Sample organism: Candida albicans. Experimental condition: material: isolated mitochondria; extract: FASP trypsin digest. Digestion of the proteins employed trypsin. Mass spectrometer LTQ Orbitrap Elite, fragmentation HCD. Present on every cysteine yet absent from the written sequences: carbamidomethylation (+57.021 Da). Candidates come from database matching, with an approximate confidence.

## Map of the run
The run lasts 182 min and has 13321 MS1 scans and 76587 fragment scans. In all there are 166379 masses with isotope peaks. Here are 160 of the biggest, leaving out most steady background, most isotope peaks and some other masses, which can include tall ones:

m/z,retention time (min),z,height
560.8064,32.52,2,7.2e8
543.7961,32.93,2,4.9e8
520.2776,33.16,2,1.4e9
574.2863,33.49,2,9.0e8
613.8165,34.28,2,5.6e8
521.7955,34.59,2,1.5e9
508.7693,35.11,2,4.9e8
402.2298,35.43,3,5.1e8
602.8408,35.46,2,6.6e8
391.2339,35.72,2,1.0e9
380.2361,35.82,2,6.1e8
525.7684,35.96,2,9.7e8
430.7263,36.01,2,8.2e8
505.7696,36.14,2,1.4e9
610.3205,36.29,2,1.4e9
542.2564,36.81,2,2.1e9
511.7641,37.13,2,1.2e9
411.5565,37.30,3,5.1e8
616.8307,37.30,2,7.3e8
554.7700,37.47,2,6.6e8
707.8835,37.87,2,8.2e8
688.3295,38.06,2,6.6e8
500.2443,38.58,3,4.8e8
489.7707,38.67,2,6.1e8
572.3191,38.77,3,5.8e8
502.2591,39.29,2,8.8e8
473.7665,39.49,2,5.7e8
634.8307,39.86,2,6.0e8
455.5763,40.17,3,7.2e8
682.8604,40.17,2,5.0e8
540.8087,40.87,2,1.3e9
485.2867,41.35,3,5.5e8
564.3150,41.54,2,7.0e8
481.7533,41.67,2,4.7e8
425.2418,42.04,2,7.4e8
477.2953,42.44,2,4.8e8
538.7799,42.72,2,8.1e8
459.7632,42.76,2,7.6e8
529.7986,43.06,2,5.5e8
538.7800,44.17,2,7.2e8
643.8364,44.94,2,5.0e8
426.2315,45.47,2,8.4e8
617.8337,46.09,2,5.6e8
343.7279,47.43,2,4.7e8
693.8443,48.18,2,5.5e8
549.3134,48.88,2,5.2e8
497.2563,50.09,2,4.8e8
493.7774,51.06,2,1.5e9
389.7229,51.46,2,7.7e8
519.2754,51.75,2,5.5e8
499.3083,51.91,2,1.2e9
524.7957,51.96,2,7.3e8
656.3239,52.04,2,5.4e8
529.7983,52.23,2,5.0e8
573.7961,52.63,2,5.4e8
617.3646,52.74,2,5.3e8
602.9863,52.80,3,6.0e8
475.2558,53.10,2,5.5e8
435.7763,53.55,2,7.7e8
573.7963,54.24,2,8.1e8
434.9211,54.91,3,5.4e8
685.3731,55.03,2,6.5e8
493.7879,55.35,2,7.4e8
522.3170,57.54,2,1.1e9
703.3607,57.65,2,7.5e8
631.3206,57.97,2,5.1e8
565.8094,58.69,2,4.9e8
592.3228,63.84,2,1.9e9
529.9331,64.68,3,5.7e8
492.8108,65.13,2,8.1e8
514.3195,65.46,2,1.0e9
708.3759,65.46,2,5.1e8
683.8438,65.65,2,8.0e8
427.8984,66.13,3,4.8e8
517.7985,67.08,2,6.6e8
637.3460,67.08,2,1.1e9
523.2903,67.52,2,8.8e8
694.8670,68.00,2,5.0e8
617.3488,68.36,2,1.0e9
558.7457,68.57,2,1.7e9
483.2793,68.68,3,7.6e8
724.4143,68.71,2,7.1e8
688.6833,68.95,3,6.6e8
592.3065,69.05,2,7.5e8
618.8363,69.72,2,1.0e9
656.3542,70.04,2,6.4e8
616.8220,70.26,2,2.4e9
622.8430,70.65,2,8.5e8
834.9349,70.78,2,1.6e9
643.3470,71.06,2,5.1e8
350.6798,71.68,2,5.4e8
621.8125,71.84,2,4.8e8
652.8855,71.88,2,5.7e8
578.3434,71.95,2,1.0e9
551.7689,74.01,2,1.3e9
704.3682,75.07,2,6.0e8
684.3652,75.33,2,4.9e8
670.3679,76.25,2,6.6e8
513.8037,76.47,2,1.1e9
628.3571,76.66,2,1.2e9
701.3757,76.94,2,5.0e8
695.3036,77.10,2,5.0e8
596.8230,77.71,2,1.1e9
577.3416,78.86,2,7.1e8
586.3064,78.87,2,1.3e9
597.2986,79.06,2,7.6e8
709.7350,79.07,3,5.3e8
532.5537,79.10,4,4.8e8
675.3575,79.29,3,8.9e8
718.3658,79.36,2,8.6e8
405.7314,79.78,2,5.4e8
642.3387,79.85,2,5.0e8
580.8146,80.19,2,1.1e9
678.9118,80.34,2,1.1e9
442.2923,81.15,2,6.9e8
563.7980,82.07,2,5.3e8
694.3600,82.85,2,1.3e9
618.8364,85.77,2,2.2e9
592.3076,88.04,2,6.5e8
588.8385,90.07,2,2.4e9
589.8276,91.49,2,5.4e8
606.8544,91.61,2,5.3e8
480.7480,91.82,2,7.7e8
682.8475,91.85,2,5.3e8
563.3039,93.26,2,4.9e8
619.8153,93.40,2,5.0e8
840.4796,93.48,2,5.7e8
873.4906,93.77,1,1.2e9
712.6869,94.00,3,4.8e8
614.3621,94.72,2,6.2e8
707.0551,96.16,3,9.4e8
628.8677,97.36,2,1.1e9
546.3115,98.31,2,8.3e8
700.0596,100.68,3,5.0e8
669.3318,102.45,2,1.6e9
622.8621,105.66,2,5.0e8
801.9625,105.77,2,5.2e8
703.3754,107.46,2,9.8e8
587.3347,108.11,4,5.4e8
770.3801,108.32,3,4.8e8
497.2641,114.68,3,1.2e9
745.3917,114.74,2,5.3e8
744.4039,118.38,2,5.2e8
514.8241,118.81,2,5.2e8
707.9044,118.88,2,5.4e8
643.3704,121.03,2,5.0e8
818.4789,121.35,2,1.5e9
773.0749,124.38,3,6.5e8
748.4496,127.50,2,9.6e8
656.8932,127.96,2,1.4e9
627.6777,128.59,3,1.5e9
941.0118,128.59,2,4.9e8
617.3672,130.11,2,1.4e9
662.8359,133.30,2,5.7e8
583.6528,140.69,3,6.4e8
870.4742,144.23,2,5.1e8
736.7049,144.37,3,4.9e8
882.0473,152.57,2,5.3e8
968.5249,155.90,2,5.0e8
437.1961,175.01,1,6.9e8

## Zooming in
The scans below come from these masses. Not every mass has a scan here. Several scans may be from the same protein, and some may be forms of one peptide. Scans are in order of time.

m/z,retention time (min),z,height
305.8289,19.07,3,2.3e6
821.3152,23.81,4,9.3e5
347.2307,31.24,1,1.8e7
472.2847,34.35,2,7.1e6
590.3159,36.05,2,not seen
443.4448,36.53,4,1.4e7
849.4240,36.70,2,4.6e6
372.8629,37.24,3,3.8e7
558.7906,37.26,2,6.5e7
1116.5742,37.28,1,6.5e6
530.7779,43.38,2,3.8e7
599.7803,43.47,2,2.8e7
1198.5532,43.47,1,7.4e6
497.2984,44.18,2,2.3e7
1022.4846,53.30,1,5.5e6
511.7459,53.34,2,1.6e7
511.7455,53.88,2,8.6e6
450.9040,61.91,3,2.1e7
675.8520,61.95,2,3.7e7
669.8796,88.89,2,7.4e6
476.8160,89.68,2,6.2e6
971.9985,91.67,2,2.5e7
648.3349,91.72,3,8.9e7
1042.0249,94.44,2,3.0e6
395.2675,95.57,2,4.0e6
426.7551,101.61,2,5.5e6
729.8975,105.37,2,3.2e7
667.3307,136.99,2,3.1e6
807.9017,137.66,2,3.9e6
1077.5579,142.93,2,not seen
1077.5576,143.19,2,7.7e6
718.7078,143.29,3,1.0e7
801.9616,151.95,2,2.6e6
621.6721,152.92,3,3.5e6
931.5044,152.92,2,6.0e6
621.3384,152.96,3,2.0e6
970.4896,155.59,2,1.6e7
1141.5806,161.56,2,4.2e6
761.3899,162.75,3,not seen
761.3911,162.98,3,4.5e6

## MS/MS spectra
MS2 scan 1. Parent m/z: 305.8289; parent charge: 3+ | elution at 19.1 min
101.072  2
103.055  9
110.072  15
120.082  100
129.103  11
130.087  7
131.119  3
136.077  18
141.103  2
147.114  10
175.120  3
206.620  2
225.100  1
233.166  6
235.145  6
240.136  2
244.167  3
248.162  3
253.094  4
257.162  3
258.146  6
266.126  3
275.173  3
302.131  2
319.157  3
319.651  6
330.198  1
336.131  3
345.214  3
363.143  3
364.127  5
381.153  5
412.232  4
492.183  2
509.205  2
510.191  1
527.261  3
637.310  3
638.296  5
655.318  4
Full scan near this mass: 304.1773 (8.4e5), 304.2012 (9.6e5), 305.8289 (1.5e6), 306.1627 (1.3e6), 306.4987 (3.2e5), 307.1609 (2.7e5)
Peak assignments: 147.114 (y1), 275.173 (y2), 412.232 (y3), 206.620 (y3 2+), 527.261 (y4), 655.318 (y5), 129.103 (y1-H2O), 130.087 (y1-NH3), 257.162 (y2-H2O), 258.146 (y2-NH3), 637.310 (y5-H2O), 638.296 (y5-NH3), 319.157 (y5-H2O 2+), 319.651 (y5-NH3 2+), 233.166 (a2), 225.100 (internal DH-CO), 253.094 (internal DH), 266.126 (internal HQ), 381.153 (internal QDH), 101.072 (immonium Q), 110.072 (immonium H), 120.082 (immonium F)
Likeliest peptide: FIQDHQK
Estimated probability: 0.99

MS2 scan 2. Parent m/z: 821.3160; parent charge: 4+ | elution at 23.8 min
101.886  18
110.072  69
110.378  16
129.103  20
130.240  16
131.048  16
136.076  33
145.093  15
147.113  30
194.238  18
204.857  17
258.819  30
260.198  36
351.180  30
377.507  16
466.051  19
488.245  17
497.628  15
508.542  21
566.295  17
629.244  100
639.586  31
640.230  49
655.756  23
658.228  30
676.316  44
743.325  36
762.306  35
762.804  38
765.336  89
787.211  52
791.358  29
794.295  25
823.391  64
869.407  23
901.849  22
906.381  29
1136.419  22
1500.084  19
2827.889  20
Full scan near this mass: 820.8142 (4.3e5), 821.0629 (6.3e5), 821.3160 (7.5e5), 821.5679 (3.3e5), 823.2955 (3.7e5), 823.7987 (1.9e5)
Peak assignments: 147.113 (y1), 260.198 (y2), 676.316 (y6), 906.381 (y8), 1136.419 (y10), 351.180 (b3), 488.245 (b4), 762.306 (b14 2+), 508.542 (b14 3+), 129.103 (y1-H2O), 110.072 (immonium H), 136.076 (immonium Y), 762.804 (b14 2+ isotope)
Likeliest peptide: VNHHQDGSHGHDSDYDNNDDDDDGDEDLK via the M+2 peak
Estimated probability: 0.85
Alternatives: anything else [0.15]

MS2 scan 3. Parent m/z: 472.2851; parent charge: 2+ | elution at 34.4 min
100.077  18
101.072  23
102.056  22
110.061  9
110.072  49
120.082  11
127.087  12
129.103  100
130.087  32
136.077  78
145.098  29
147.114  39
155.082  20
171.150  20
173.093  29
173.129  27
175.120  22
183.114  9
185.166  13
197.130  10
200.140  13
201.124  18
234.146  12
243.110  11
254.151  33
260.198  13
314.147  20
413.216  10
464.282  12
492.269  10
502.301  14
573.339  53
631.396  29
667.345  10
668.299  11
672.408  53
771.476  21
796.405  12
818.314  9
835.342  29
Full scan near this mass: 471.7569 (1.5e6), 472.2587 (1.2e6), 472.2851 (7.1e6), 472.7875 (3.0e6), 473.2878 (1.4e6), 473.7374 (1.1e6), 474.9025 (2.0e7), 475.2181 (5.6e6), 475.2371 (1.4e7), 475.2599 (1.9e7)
Peak assignments: 147.114 (y1), 260.198 (y2), 502.301 (y4), 573.339 (y5), 672.408 (y6), 771.476 (y7), 173.093 (b2), 129.103 (y1-H2O), 130.087 (y1-NH3), 155.082 (b2-H2O), 254.151 (b3-H2O), 667.345 (b7-NH3), 145.098 (a2), 314.147 (internal ANQ), 413.216 (internal VANQ), 101.072 (immonium Q)
Likeliest peptide: ATVVANQLK
Estimated probability: 0.99

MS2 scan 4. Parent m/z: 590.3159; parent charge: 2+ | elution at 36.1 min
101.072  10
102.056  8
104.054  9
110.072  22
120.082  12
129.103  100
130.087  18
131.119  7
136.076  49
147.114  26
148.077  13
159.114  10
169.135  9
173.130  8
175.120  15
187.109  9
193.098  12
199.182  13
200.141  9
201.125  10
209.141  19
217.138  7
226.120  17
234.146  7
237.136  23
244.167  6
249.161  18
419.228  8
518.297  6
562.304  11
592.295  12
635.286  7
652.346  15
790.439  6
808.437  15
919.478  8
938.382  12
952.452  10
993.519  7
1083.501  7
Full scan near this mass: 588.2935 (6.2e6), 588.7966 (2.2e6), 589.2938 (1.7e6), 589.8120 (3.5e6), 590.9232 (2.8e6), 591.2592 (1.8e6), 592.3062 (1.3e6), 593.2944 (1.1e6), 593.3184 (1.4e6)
Peak assignments: 175.120 (y1), 652.346 (y6), 808.437 (y8), 993.519 (y10), 187.109 (b2), 226.120 (b3-H2O), 159.114 (a2), 101.072 (immonium Q), 136.076 (immonium Y)
Likeliest peptide: VSGQGVSYVGAR
Estimated probability: 0.90

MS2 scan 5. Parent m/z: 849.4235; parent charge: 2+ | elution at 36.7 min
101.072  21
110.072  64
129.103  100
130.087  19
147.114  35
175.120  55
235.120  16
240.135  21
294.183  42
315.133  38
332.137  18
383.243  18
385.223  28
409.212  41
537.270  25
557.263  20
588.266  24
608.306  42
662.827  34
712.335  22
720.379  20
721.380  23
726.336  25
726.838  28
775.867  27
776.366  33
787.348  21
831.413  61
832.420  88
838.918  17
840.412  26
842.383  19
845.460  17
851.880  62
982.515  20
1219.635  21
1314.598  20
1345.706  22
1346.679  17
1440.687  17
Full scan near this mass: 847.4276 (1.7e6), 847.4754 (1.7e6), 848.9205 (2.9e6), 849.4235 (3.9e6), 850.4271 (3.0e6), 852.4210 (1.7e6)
Peak assignments: 147.114 (y1), 383.243 (y3), 845.460 (y7), 982.515 (y8), 1440.687 (y12), 1314.598 (b11), 726.336 (b12 2+), 775.867 (b13 2+), 129.103 (y1-H2O), 130.087 (y1-NH3), 712.335 (y12-NH3 2+), 776.366 (y13-NH3 2+), 240.135 (b2-NH3), 840.412 (precursor-NH3 2+), 101.072 (immonium Q), 110.072 (immonium H), 726.838 (b12 2+ isotope)
Likeliest peptide: KQLDDDHYGLEHVK via the M+1 peak
Estimated probability: 0.90

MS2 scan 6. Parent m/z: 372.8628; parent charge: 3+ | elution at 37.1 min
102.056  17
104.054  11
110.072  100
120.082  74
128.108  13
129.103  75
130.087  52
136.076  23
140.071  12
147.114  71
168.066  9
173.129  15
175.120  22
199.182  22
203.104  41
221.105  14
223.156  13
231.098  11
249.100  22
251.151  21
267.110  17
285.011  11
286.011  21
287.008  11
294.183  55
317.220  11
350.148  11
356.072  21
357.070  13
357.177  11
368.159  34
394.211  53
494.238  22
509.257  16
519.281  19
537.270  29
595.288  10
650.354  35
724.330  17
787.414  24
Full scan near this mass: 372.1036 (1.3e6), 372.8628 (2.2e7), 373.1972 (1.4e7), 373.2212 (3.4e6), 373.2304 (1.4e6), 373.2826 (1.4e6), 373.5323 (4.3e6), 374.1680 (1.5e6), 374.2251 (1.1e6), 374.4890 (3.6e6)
Peak assignments: 147.114 (y1), 294.183 (y2), 537.270 (y4), 650.354 (y5), 787.414 (y6), 394.211 (y6 2+), 509.257 (y8 2+), 129.103 (y1-H2O), 130.087 (y1-NH3), 173.129 (a2), 203.104 (internal TE-CO), 223.156 (internal HL-CO), 231.098 (internal TE), 249.100 (internal EH-H2O), 251.151 (internal HL), 267.110 (internal EH), 350.148 (internal TEH-H2O), 357.177 (internal LNE), 368.159 (internal TEH), 494.238 (internal EHLN), 102.056 (immonium E), 110.072 (immonium H), 120.082 (immonium F)
Likeliest peptide: VTEHLNEFK
Estimated probability: 0.99

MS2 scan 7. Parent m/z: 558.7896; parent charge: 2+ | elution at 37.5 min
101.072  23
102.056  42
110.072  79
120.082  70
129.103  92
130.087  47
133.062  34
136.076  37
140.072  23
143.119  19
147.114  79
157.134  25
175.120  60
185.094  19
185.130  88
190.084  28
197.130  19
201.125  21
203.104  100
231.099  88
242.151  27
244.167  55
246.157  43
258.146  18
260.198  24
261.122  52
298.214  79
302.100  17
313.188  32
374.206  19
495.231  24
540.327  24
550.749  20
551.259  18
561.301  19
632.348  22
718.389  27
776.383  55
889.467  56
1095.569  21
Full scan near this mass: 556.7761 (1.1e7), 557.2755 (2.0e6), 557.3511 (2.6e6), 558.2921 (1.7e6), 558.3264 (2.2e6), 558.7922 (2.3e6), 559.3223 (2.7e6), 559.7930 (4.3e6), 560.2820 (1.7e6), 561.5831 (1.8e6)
Peak assignments: 147.114 (y1), 201.125 (b2), 129.103 (y1-H2O), 130.087 (y1-NH3), 632.348 (y5-H2O), 102.056 (immonium E), 110.072 (immonium H), 120.082 (immonium F)
Likeliest peptide: VTEHLNEFK
Estimated probability: 0.85
Alternatives: anything else [0.15]

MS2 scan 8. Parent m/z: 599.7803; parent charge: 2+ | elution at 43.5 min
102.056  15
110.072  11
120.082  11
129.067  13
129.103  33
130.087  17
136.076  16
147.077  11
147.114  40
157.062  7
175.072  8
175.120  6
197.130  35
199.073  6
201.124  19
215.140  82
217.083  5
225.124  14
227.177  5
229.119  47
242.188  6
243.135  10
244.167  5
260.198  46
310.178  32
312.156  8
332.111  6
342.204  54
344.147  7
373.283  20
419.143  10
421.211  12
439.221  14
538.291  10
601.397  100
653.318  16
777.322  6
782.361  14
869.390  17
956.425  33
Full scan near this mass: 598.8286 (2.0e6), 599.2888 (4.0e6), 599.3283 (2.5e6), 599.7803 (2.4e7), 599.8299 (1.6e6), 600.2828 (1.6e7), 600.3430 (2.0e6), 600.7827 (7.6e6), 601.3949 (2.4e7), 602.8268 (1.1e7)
Peak assignments: 147.114 (y1), 310.178 (y2), 439.221 (y3), 538.291 (y4), 653.318 (y5), 782.361 (y6), 869.390 (y7), 956.425 (y8), 243.135 (b2), 129.103 (y1-H2O), 130.087 (y1-NH3), 421.211 (y3-H2O), 225.124 (b2-H2O), 312.156 (b3-H2O), 102.056 (a1), 215.140 (a2), 147.077 (internal SS-CO), 157.062 (internal SS-H2O), 175.072 (internal SS), 199.073 (internal SE-H2O), 201.124 (internal LS), 217.083 (internal SE), 229.119 (internal VE), 332.111 (internal SED), 344.147 (internal EDV), 419.143 (internal SSED), 136.076 (immonium Y)
Likeliest peptide: ELSSEDVEYK
Estimated probability: 0.99

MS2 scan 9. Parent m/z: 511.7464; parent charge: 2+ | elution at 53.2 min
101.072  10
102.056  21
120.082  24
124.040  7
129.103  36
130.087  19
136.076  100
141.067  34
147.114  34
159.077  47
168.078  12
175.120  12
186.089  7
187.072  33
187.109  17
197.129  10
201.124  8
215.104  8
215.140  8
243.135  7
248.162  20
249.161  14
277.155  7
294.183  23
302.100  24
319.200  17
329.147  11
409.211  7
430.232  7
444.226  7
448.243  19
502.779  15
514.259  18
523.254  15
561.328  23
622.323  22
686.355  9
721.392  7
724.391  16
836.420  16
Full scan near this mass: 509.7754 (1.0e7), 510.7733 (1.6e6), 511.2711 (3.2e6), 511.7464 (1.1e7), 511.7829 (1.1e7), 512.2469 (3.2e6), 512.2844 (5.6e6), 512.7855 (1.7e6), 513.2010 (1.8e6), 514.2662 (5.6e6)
Peak assignments: 147.114 (y1), 294.183 (y2), 409.211 (y3), 523.254 (y4), 622.323 (y5), 721.392 (y6), 836.420 (y7), 187.072 (b2), 302.100 (b3), 129.103 (y1-H2O), 130.087 (y1-NH3), 277.155 (y2-NH3), 159.077 (a2), 329.147 (internal VND), 102.056 (immonium E), 120.082 (immonium F)
Likeliest peptide: GEDVVNDFK
Estimated probability: 0.99

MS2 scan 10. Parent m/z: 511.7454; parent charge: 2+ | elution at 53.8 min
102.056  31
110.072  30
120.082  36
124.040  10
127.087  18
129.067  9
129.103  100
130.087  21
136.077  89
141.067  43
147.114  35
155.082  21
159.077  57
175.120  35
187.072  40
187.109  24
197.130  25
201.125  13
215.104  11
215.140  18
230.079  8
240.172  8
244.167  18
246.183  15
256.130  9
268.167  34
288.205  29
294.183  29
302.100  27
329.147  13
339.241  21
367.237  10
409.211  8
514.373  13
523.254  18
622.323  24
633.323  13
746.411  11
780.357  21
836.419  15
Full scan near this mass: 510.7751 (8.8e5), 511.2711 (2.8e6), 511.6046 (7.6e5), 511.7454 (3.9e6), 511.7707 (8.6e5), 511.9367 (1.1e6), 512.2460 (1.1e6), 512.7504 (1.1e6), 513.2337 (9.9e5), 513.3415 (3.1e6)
The same precursor as scan 9. The peaks in common include that scan's b2, b3, y1, y2, y3, y4, y5 and y7.
Peak assignments: 147.114 (y1), 294.183 (y2), 409.211 (y3), 523.254 (y4), 622.323 (y5), 836.419 (y7), 187.072 (b2), 302.100 (b3), 129.103 (y1-H2O), 130.087 (y1-NH3), 159.077 (a2), 329.147 (internal VND), 102.056 (immonium E), 120.082 (immonium F)
Likeliest peptide: GEDVVNDFK
Estimated probability: 0.99

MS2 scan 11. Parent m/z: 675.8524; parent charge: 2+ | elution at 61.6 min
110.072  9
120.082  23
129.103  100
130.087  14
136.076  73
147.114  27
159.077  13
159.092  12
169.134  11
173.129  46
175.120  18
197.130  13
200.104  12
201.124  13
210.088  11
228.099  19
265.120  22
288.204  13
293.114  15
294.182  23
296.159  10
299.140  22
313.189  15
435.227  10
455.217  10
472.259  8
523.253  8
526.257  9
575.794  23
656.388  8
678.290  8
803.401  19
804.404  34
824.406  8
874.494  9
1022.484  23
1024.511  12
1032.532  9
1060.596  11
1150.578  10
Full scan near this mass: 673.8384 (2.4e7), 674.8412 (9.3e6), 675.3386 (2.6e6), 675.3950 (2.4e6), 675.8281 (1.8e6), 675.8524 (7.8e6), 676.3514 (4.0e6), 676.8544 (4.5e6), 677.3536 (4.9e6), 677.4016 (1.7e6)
Against scan 9, this peptide measures about 328.21 Da heavier. Shared peaks include that scan's y1, y2 and y4.
Peak assignments: 147.114 (y1), 294.182 (y2), 523.253 (y4), 1022.484 (y9), 1150.578 (y10), 575.794 (y10 2+), 201.124 (b2), 129.103 (y1-H2O), 130.087 (y1-NH3), 173.129 (a2), 313.189 (internal VVN), 120.082 (immonium F)
Likeliest peptide: SIKGEDVVNDFK
Estimated probability: 0.90

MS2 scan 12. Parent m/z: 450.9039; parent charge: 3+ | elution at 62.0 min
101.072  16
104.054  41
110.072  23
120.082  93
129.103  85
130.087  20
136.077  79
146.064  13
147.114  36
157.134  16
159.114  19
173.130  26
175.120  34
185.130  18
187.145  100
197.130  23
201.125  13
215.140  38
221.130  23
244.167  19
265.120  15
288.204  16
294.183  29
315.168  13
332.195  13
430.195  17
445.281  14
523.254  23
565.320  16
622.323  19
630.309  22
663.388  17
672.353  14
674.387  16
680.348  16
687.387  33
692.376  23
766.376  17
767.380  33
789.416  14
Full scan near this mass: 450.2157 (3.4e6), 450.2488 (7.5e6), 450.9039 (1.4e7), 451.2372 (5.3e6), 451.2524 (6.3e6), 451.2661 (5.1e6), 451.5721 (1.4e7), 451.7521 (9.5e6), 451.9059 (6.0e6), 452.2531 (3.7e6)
The same neutral mass as scan 11, at another charge and at about the same time. Recurring here: that scan's b2, y1, y2 and y4.
Peak assignments: 147.114 (y1), 294.183 (y2), 523.254 (y4), 622.323 (y5), 201.125 (b2), 630.309 (b6), 129.103 (y1-H2O), 130.087 (y1-NH3), 173.130 (a2), 315.168 (internal KGE), 430.195 (internal KGED), 120.082 (immonium F)
Likeliest peptide: SIKGEDVVNDFK
Estimated probability: 0.99

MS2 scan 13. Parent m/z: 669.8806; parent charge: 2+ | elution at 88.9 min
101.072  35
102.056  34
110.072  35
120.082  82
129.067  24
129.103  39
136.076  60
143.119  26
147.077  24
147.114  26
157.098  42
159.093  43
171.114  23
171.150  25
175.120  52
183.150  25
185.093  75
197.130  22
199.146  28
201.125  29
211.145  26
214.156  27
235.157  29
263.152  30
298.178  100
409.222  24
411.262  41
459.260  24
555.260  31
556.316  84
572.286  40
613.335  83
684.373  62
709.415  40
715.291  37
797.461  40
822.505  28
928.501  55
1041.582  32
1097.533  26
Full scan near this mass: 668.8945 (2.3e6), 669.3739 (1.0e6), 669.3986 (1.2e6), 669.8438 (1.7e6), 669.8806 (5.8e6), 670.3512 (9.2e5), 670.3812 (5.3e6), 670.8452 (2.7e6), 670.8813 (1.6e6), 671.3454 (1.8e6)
Peak assignments: 147.114 (y1), 459.260 (y5), 556.316 (y6), 613.335 (y7), 684.373 (y8), 797.461 (y9), 928.501 (y10), 1041.582 (y11), 185.093 (b2), 298.178 (b3), 411.262 (b4), 129.103 (y1-H2O), 157.098 (a2), 101.072 (internal AG-CO), 129.067 (internal AG), 183.150 (internal PI-CO), 211.145 (internal PI)
Likeliest peptide: SPIIMLAGPPGTGK
Estimated probability: 0.99

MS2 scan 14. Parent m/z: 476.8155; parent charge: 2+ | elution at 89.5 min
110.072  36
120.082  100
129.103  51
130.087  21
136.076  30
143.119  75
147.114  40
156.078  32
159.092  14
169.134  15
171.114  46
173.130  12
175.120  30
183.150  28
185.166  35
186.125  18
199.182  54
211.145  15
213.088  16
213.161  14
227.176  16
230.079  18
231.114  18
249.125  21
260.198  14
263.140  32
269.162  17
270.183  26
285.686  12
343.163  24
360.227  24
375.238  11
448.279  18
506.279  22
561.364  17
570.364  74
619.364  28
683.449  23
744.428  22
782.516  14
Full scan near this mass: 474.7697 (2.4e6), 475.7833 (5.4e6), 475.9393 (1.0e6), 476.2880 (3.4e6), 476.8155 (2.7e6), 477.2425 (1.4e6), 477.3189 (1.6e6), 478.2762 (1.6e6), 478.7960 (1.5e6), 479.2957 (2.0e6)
Peak assignments: 147.114 (y1), 360.227 (y4), 570.364 (y6), 285.686 (y6 2+), 683.449 (y7), 782.516 (y8), 171.114 (b2), 270.183 (b3), 129.103 (y1-H2O), 130.087 (y1-NH3), 143.119 (a2)
Likeliest peptide: GIVLPIGGVK
Estimated probability: 0.99

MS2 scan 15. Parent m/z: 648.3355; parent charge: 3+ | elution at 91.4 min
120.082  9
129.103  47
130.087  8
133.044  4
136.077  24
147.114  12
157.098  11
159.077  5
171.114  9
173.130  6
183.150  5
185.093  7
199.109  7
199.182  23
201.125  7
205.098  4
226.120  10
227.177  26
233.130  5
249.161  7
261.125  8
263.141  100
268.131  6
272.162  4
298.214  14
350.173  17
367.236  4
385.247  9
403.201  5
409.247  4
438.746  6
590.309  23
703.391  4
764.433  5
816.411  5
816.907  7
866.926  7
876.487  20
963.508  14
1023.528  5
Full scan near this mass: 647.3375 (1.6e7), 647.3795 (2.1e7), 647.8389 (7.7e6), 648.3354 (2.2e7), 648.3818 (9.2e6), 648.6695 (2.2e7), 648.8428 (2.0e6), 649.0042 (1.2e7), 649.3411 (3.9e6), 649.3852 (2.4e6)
Peak assignments: 147.114 (y1), 409.247 (y3), 876.487 (y7), 438.746 (y7 2+), 816.411 (y13 2+), 866.926 (y14 2+), 129.103 (y1-H2O), 130.087 (y1-NH3), 183.150 (a2), 120.082 (immonium F), 136.077 (immonium Y), 816.907 (y13 2+ isotope)
Likeliest peptide: IPTSYDDFKPQIEYVK
Estimated probability: 0.90

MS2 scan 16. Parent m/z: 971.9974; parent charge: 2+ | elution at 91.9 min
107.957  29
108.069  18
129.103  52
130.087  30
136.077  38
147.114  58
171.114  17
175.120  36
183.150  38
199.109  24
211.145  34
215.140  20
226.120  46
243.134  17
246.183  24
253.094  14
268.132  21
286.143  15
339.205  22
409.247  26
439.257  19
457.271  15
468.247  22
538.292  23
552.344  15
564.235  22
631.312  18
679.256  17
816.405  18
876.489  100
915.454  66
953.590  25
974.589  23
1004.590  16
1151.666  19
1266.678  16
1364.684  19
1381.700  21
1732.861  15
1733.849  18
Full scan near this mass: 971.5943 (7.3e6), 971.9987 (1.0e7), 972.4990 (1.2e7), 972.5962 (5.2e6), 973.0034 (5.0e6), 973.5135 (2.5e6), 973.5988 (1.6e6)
Same neutral mass as scan 15, in a different charge state and at about the same time. Recurring here: that scan's y1, y3, y7 and y13 2+.
Peak assignments: 147.114 (y1), 246.183 (y2), 409.247 (y3), 538.292 (y4), 876.489 (y7), 1004.590 (y8), 1151.666 (y9), 1266.678 (y10), 1381.700 (y11), 816.405 (y13 2+), 1732.861 (y14), 915.454 (y15 2+), 211.145 (b2), 129.103 (y1-H2O), 130.087 (y1-NH3), 1364.684 (y11-NH3), 183.150 (a2), 171.114 (internal PT-CO), 199.109 (internal PT), 215.140 (internal IE-CO), 226.120 (internal PQ), 243.134 (internal IE), 268.132 (internal PTS-H2O), 286.143 (internal PTS), 339.205 (internal PQI), 468.247 (internal PQIE), 564.235 (internal PTSYD), 631.312 (internal PQIEY), 679.256 (internal PTSYDD), 136.077 (immonium Y)
Likeliest peptide: IPTSYDDFKPQIEYVK
Estimated probability: 0.99

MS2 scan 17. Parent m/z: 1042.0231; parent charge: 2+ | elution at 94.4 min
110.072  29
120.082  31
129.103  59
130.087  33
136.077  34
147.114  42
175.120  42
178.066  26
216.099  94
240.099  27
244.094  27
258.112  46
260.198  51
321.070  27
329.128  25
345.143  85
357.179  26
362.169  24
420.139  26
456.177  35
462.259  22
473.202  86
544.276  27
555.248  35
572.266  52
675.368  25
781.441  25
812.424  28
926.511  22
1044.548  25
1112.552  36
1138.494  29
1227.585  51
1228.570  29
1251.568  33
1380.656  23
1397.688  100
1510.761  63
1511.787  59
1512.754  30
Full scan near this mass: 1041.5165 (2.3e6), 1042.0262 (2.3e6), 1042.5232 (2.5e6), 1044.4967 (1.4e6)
Peak assignments: 147.114 (y1), 260.198 (y2), 462.259 (y4), 675.368 (y6), 812.424 (y7), 1112.552 (y9), 1227.585 (y10), 1397.688 (y12), 1510.761 (y13), 216.099 (b2), 345.143 (b3), 473.202 (b4), 572.266 (b5), 129.103 (y1-H2O), 130.087 (y1-NH3), 1380.656 (y12-NH3), 456.177 (b4-NH3), 555.248 (b5-NH3), 544.276 (a5), 240.099 (internal EQ-H2O), 244.094 (internal NE), 258.112 (internal EQ), 357.179 (internal EQV), 110.072 (immonium H)
Likeliest peptide: TNEQVIGIDWNHNVSDLK via the M+1 peak
Estimated probability: 0.99

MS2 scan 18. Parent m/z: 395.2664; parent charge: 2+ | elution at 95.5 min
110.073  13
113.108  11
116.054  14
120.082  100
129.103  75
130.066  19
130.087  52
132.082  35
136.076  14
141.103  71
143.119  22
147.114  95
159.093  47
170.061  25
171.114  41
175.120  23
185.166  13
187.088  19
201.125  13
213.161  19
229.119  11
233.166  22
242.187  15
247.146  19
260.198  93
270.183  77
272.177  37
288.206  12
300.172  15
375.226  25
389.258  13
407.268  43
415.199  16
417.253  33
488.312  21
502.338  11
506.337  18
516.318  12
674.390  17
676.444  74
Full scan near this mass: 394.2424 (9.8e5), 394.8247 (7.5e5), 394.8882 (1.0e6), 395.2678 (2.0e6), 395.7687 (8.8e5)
Peak assignments: 147.114 (y1), 260.198 (y2), 407.268 (y3), 506.337 (y4), 676.444 (y6), 171.114 (b2), 129.103 (y1-H2O), 130.087 (y1-NH3), 242.187 (y2-H2O), 389.258 (y3-H2O), 143.119 (a2), 185.166 (internal LV-CO), 213.161 (internal LV), 247.146 (internal VF), 270.183 (internal GLV), 417.253 (internal GLVF), 120.082 (immonium F)
Likeliest peptide: IGLVFIK
Estimated probability: 0.99

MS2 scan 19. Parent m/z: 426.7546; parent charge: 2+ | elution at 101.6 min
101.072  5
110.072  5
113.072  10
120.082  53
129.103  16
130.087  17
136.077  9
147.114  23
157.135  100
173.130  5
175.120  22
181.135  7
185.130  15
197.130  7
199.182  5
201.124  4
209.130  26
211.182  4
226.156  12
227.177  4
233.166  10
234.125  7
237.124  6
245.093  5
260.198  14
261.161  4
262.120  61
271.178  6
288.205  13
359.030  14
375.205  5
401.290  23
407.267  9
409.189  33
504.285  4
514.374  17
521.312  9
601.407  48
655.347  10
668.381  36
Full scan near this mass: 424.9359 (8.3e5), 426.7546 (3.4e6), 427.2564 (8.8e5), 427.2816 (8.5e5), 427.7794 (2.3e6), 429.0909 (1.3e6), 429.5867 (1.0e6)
Peak assignments: 147.114 (y1), 260.198 (y2), 407.267 (y3), 521.312 (y4), 261.161 (y4 2+), 668.381 (y5), 185.130 (b2), 129.103 (y1-H2O), 130.087 (y1-NH3), 504.285 (y4-NH3), 157.135 (a2), 234.125 (internal FN-CO), 262.120 (internal FN), 375.205 (internal IFN), 409.189 (internal FNF), 120.082 (immonium F)
Likeliest peptide: AIFNFIK
Estimated probability: 0.99

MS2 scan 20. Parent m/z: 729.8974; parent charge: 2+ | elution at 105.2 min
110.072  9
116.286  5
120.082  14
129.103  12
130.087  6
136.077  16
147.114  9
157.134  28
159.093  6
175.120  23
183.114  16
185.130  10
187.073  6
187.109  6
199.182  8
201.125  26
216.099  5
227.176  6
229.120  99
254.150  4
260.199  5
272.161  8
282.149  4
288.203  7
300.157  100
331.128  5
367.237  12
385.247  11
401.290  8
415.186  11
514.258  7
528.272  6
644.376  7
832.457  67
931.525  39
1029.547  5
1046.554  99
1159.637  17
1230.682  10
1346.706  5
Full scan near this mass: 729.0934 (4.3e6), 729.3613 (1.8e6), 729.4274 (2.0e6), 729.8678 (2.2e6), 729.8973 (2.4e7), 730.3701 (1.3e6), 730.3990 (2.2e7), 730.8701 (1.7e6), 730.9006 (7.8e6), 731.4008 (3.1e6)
Peak assignments: 175.120 (y1), 288.203 (y2), 401.290 (y3), 644.376 (y5), 832.457 (y7), 931.525 (y8), 1046.554 (y9), 1159.637 (y10), 1230.682 (y11), 229.120 (b2), 300.157 (b3), 528.272 (b5), 282.149 (b3-H2O), 201.125 (a2), 272.161 (a3), 157.134 (internal AI-CO), 185.130 (internal AI), 187.073 (internal DA), 199.182 (internal IL-CO), 227.176 (internal IL), 331.128 (internal SNE), 415.186 (internal DAID)
Likeliest peptide: LDAIDVTSNEILR
Estimated probability: 0.99

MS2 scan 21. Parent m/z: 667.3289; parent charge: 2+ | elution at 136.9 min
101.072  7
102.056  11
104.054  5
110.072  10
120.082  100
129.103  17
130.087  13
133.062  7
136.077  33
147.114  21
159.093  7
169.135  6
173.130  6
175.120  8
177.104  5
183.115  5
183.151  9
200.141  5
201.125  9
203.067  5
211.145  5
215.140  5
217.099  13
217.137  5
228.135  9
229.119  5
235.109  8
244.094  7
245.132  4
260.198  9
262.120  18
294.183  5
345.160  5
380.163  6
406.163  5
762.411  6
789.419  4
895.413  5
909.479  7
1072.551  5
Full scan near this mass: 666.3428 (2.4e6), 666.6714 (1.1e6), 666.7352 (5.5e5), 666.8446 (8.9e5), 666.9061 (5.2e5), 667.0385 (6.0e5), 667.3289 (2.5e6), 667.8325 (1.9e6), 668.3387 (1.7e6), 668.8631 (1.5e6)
Peak assignments: 147.114 (y1), 260.198 (y2), 762.411 (y6), 909.479 (y7), 1072.551 (y8), 262.120 (b2), 129.103 (y1-H2O), 130.087 (y1-NH3), 217.137 (internal ML-CO), 245.132 (internal ML), 406.163 (internal FEE), 102.056 (immonium E), 104.054 (immonium M), 120.082 (immonium F), 136.077 (immonium Y)
Likeliest peptide: FNYFEEMLLK
Estimated probability: 0.99

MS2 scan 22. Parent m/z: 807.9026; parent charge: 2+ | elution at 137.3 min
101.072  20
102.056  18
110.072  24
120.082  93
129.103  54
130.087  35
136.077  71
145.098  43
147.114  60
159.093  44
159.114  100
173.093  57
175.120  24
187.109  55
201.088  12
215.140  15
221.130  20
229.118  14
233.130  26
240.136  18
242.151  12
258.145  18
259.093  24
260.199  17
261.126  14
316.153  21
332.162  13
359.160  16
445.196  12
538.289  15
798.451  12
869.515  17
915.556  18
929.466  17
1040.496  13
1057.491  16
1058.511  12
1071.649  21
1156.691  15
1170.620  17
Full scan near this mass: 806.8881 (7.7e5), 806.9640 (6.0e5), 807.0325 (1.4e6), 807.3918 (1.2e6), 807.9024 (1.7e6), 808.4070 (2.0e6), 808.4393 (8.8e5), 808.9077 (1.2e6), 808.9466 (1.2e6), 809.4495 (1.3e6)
Peak assignments: 147.114 (y1), 260.199 (y2), 538.289 (y4), 929.466 (y7), 1170.620 (y9), 187.109 (b2), 316.153 (b3), 445.196 (b4), 129.103 (y1-H2O), 130.087 (y1-NH3), 1040.496 (y8-NH3), 159.114 (a2), 101.072 (immonium Q), 102.056 (immonium E), 136.077 (immonium Y)
Likeliest peptide: SVEELQDYLDYLK
Estimated probability: 0.99

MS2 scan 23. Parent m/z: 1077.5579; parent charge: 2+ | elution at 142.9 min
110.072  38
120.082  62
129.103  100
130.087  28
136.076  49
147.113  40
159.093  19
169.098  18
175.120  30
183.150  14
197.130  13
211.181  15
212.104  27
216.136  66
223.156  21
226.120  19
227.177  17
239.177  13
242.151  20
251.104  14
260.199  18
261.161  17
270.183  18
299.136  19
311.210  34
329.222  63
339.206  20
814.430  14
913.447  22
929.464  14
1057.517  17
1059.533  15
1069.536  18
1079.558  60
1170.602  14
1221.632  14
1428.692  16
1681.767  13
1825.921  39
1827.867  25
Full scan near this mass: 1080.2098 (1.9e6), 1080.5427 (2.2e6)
Against scan 22, the neutral mass is about 539.31 Da heavier. Recurring here: scan 22's y1, y2, y7 and y9.
Peak assignments: 147.113 (y1), 260.199 (y2), 814.430 (y6), 929.464 (y7), 1057.517 (y8), 1170.602 (y9), 1428.692 (y11), 1825.921 (y15), 913.447 (y15 2+), 216.136 (b2), 329.222 (b3), 129.103 (y1-H2O), 130.087 (y1-NH3), 311.210 (b3-H2O), 1079.558 (b10-H2O), 212.104 (internal PN), 242.151 (internal LQ), 299.136 (internal PNS), 136.076 (immonium Y)
Likeliest peptide: SKIPNSVEELQDYLDYLK
Estimated probability: 0.99

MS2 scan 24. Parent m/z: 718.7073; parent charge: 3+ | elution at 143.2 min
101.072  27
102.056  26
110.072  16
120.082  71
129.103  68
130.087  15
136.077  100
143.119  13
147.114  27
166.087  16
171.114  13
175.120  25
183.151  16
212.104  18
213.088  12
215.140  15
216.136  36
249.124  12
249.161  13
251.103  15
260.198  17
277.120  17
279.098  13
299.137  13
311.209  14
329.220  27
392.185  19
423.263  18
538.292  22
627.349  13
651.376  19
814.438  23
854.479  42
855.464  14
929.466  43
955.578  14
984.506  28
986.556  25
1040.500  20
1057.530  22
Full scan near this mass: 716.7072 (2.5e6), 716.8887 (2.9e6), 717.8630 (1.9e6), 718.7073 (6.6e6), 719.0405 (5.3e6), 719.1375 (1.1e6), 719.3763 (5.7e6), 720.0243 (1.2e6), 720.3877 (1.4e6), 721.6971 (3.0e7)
Same neutral mass as scan 23, at another charge and at about the same time. Shared peaks include scan 23's b2, b3, y1, y2, y6, y7 and y8.
Peak assignments: 147.114 (y1), 260.198 (y2), 423.263 (y3), 538.292 (y4), 651.376 (y5), 814.438 (y6), 929.466 (y7), 1057.530 (y8), 216.136 (b2), 329.220 (b3), 627.349 (b6), 855.464 (b8), 984.506 (b9), 129.103 (y1-H2O), 130.087 (y1-NH3), 1040.500 (y8-NH3), 311.209 (b3-H2O), 212.104 (internal PN), 251.103 (internal DY-CO), 279.098 (internal DY), 299.137 (internal PNS), 392.185 (internal DYL), 101.072 (immonium Q), 102.056 (immonium E), 136.077 (immonium Y)
Likeliest peptide: SKIPNSVEELQDYLDYLK
Estimated probability: 0.99

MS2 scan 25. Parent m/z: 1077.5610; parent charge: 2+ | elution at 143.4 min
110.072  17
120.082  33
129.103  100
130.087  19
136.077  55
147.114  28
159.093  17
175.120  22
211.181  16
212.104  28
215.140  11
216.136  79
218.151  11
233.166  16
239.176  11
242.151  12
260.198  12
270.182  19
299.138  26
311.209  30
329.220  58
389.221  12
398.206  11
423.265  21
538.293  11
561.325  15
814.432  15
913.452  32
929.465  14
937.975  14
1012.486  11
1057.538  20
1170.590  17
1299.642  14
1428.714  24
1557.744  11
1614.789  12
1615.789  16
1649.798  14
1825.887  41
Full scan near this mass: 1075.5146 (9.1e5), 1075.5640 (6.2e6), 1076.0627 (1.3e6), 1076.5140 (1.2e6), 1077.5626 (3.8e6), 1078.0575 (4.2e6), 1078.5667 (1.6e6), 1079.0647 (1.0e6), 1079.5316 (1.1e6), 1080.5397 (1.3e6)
Same precursor as scan 23. Shared peaks include scan 23's y2, y6, y7, y8, y9, y11, y15 and y15 2+.
Peak assignments: 147.114 (y1), 260.198 (y2), 423.265 (y3), 538.293 (y4), 814.432 (y6), 929.465 (y7), 1057.538 (y8), 1170.590 (y9), 1299.642 (y10), 1428.714 (y11), 1614.789 (y13), 1825.887 (y15), 913.452 (y15 2+), 216.136 (b2), 329.220 (b3), 129.103 (y1-H2O), 130.087 (y1-NH3), 311.209 (b3-H2O), 212.104 (internal PN), 242.151 (internal LQ), 299.138 (internal PNS), 398.206 (internal PNSV), 136.077 (immonium Y), 1615.789 (y13 isotope)
Likeliest peptide: SKIPNSVEELQDYLDYLK
Estimated probability: 0.99

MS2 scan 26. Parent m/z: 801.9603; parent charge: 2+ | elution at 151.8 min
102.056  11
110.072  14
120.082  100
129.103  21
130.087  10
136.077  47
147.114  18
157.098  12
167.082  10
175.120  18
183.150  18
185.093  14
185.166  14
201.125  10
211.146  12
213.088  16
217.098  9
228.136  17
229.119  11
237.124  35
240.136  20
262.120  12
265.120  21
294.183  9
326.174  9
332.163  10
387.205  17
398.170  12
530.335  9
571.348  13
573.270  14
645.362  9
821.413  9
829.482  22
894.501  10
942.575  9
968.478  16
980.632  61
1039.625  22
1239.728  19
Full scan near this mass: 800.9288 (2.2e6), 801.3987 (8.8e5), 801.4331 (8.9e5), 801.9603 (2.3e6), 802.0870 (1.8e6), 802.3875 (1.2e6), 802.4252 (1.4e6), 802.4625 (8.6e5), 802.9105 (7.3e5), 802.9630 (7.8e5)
Peak assignments: 175.120 (y1), 980.632 (y9), 1239.728 (y12), 265.120 (b2), 237.124 (a2), 228.136 (internal VGA), 136.077 (immonium Y)
Likeliest peptide: TYVGAMPGLLIQALR
Estimated probability: 0.90

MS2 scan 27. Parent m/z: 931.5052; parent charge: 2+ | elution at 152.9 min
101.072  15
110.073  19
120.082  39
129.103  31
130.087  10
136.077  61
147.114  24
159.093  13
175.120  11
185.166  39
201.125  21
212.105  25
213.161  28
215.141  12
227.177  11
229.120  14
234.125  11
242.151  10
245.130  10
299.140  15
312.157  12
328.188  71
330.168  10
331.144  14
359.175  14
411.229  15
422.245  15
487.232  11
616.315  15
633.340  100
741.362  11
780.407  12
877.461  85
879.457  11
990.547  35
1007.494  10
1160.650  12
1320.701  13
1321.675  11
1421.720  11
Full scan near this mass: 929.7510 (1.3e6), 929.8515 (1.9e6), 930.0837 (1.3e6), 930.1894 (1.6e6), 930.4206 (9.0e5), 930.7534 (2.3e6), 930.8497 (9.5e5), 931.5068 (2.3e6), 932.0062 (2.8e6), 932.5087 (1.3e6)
Peak assignments: 147.114 (y1), 422.245 (y3), 633.340 (y5), 780.407 (y6), 877.461 (y7), 990.547 (y8), 1160.650 (y10), 1421.720 (y12), 213.161 (b2), 328.188 (b3), 129.103 (y1-H2O), 130.087 (y1-NH3), 616.315 (y5-NH3), 741.362 (b7-H2O), 185.166 (a2), 201.125 (internal DL-CO), 212.105 (internal PN), 215.141 (internal LT), 227.177 (internal IL), 229.120 (internal DL), 245.130 (internal PF), 312.157 (internal DLT-H2O), 330.168 (internal DLT), 331.144 (internal CGI), 359.175 (internal FPN), 487.232 (internal PNFQ), 101.072 (immonium Q), 120.082 (immonium F)
Likeliest peptide: LVDLTCGILPFPNFQK
Estimated probability: 0.99

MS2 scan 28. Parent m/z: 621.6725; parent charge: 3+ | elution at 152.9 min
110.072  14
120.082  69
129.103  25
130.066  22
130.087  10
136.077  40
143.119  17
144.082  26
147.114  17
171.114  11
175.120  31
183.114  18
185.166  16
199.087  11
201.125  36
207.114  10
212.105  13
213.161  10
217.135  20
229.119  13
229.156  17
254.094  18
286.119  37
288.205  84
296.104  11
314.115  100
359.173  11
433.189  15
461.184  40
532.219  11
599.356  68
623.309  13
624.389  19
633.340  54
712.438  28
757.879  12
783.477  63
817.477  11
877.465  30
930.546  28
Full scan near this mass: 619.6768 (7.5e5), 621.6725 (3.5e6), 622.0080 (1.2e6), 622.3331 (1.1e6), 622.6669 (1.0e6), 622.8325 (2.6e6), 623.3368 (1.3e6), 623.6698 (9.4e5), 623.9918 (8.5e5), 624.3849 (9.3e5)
Peak assignments: 147.114 (y1), 633.340 (y5), 877.465 (y7), 213.161 (b2), 129.103 (y1-H2O), 130.087 (y1-NH3), 185.166 (a2), 120.082 (immonium F)
Likeliest peptide: LVDLTCGILPFPNFQK via the M+1 peak
Estimated probability: 0.65
Alternatives: anything else [0.35]

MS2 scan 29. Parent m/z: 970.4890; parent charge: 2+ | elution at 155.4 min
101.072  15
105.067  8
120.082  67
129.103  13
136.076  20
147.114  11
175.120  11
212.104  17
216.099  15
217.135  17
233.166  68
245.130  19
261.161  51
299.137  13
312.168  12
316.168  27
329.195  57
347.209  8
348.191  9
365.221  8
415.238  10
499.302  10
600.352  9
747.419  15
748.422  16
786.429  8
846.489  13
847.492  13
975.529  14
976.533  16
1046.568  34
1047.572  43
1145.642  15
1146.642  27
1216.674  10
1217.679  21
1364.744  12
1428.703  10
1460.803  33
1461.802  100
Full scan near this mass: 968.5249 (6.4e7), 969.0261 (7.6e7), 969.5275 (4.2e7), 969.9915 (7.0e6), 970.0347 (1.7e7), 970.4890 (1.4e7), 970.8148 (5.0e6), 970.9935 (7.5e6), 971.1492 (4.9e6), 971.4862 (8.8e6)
Peak assignments: 147.114 (y1), 1428.703 (y11), 129.103 (y1-H2O), 101.072 (immonium Q), 136.076 (immonium Y)
Likeliest peptide: IPN(+0.98)SVEELQDYLDYLK
Estimated probability: 0.30
Alternatives: IPNSVEELQDYLDYLK via the M+1 peak [0.15]; anything else [0.55]
The extra dalton could be deamidation or an isotope peak.

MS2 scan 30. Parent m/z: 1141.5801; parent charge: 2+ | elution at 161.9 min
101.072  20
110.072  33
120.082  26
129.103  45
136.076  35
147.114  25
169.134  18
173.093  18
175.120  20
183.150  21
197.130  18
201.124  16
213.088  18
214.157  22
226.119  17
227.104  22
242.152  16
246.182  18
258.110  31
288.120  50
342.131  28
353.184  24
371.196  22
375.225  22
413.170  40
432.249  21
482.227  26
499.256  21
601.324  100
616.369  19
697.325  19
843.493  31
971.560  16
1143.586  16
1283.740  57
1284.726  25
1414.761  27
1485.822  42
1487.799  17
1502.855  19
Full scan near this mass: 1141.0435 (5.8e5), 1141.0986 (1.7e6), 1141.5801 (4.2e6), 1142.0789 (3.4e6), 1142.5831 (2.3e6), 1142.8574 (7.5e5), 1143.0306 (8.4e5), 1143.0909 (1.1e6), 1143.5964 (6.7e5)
Peak assignments: 147.114 (y1), 375.225 (y3), 601.324 (y5), 242.152 (b2), 499.256 (b4), 129.103 (y1-H2O), 353.184 (b3-NH3), 482.227 (b4-NH3), 101.072 (a1), 214.157 (a2), 371.196 (internal IQE), 136.076 (immonium Y)
Likeliest peptide: QIQEILDYVESTYVPEIDK
Estimated probability: 0.90

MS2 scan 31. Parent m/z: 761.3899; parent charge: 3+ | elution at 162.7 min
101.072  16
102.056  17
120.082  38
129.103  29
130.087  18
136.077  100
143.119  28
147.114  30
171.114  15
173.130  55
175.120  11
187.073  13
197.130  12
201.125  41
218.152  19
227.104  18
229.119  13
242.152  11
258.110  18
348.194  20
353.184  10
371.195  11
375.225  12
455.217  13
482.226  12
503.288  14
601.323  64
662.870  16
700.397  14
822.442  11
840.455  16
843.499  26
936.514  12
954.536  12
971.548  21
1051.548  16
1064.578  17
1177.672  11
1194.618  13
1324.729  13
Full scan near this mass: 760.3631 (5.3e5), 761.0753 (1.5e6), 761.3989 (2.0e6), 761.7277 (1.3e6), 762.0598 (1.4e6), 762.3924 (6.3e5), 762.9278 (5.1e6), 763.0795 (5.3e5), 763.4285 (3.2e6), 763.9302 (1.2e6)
Same neutral mass as scan 30, at another charge. Shared peaks include that scan's b2, y1, y3 and y5.
Peak assignments: 147.114 (y1), 375.225 (y3), 601.323 (y5), 700.397 (y6), 1051.548 (y9), 242.152 (b2), 840.455 (b7), 129.103 (y1-H2O), 130.087 (y1-NH3), 353.184 (b3-NH3), 482.226 (b4-NH3), 822.442 (b7-H2O), 101.072 (a1), 371.195 (internal IQE), 455.217 (internal PEID), 102.056 (immonium E), 136.077 (immonium Y)
Likeliest peptide: QIQEILDYVESTYVPEIDK
Estimated probability: 0.90

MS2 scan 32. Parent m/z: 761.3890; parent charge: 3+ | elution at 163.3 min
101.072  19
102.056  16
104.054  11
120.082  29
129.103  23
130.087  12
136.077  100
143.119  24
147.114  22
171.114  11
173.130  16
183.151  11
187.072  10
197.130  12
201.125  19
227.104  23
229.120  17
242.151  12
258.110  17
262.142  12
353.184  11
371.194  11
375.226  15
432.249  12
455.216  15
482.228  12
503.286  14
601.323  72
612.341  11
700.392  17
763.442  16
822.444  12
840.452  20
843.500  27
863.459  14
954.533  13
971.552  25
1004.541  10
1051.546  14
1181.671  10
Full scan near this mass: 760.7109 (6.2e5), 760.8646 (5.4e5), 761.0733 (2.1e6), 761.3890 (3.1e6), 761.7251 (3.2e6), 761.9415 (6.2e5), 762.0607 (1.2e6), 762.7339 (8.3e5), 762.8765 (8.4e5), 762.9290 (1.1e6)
The same neutral mass as scan 30, in a different charge state. Recurring here: scan 30's b2, y1, y3 and y5.
Peak assignments: 147.114 (y1), 262.142 (y2), 375.226 (y3), 601.323 (y5), 700.392 (y6), 863.459 (y7), 1051.546 (y9), 242.151 (b2), 612.341 (b5), 840.452 (b7), 129.103 (y1-H2O), 130.087 (y1-NH3), 353.184 (b3-NH3), 482.228 (b4-NH3), 822.444 (b7-H2O), 101.072 (a1), 197.130 (internal VP), 201.125 (internal LD-CO), 227.104 (internal PE), 229.120 (internal LD), 258.110 (internal QE), 371.194 (internal IQE), 455.216 (internal PEID), 102.056 (immonium E), 136.077 (immonium Y)
Likeliest peptide: QIQEILDYVESTYVPEIDK
Estimated probability: 0.99

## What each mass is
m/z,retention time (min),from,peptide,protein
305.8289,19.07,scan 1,FIQDHQK,SNL1
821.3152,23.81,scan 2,VNHHQDGSHGHDSDYDNNDDDDDGDEDLK via the M+2 peak,CAALFM_C305360CA
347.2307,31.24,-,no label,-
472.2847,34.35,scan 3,ATVVANQLK,CAALFM_C305360CA
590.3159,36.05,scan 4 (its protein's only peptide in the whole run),VSGQGVSYVGAR,Uncharacterized protein (A0A1D8PG23) (rests on one peptide)
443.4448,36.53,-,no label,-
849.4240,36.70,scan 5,KQLDDDHYGLEHVK via the M+1 peak,CAALFM_C305360CA
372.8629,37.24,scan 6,VTEHLNEFK,SNL1
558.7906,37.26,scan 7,VTEHLNEFK,SNL1
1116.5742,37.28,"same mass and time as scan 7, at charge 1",VTEHLNEFK,SNL1
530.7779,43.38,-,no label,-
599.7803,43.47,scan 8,ELSSEDVEYK,SNL1
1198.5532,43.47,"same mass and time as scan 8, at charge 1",ELSSEDVEYK,SNL1
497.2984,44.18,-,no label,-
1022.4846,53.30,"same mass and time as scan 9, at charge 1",GEDVVNDFK,SNL1
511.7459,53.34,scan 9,GEDVVNDFK,SNL1
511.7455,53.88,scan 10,GEDVVNDFK,SNL1
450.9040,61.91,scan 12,SIKGEDVVNDFK,SNL1
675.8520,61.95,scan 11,SIKGEDVVNDFK,SNL1
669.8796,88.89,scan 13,SPIIMLAGPPGTGK,CAALFM_C305360CA
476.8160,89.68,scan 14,GIVLPIGGVK,CAALFM_C305360CA
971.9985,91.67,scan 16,IPTSYDDFKPQIEYVK,SNL1
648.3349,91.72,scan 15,IPTSYDDFKPQIEYVK,SNL1
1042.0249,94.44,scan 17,TNEQVIGIDWNHNVSDLK via the M+1 peak,CAALFM_C305360CA
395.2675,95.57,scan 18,IGLVFIK,CAALFM_C305360CA
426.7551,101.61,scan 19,AIFNFIK,CAALFM_C305360CA
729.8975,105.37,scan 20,LDAIDVTSNEILR,SNL1
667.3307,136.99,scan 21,FNYFEEMLLK,SNL1
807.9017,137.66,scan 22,SVEELQDYLDYLK,SNL1
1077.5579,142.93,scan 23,SKIPNSVEELQDYLDYLK,SNL1
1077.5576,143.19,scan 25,SKIPNSVEELQDYLDYLK,SNL1
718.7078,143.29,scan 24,SKIPNSVEELQDYLDYLK,SNL1
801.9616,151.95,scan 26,TYVGAMPGLLIQALR,CAALFM_C305360CA
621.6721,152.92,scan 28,LVDLTCGILPFPNFQK via the M+1 peak (uncertain),"CAALFM_C305360CA, if the peptide is right"
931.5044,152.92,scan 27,LVDLTCGILPFPNFQK,CAALFM_C305360CA
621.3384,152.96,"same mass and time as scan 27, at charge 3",LVDLTCGILPFPNFQK,CAALFM_C305360CA
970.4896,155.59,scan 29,IPN(+0.98)SVEELQDYLDYLK (only a guess),"SNL1, if the peptide is right"
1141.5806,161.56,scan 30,QIQEILDYVESTYVPEIDK,SNL1
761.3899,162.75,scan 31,QIQEILDYVESTYVPEIDK,SNL1
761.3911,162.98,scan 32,QIQEILDYVESTYVPEIDK,SNL1

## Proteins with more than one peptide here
- Scans 1, 6, 7, 8, 9, 10, 11, 12, 15, 16, 20, 21, 22, 23, 24, 25, 30, 31 and 32: 11 peptides of Snl1p (SNL1, Q59NB3). These scans cover residues 4-30, 33-60, 112-130, 137-156, 161-173 and 182-188 of its 199 residues. Scan 29 may belong here too.
- Scans 2, 3, 5, 13, 14, 17, 18, 19, 26 and 27: 10 peptides of Lon protease homolog 2, peroxisomal (CAALFM_C305360CA, Q59YV0). These scans cover residues 220-237, 365-380, 431-439, 482-517, 591-604, 721-734, 769-783, 1057-1063 and 1142-1151 of its 1258 residues. Scan 28 may belong here too.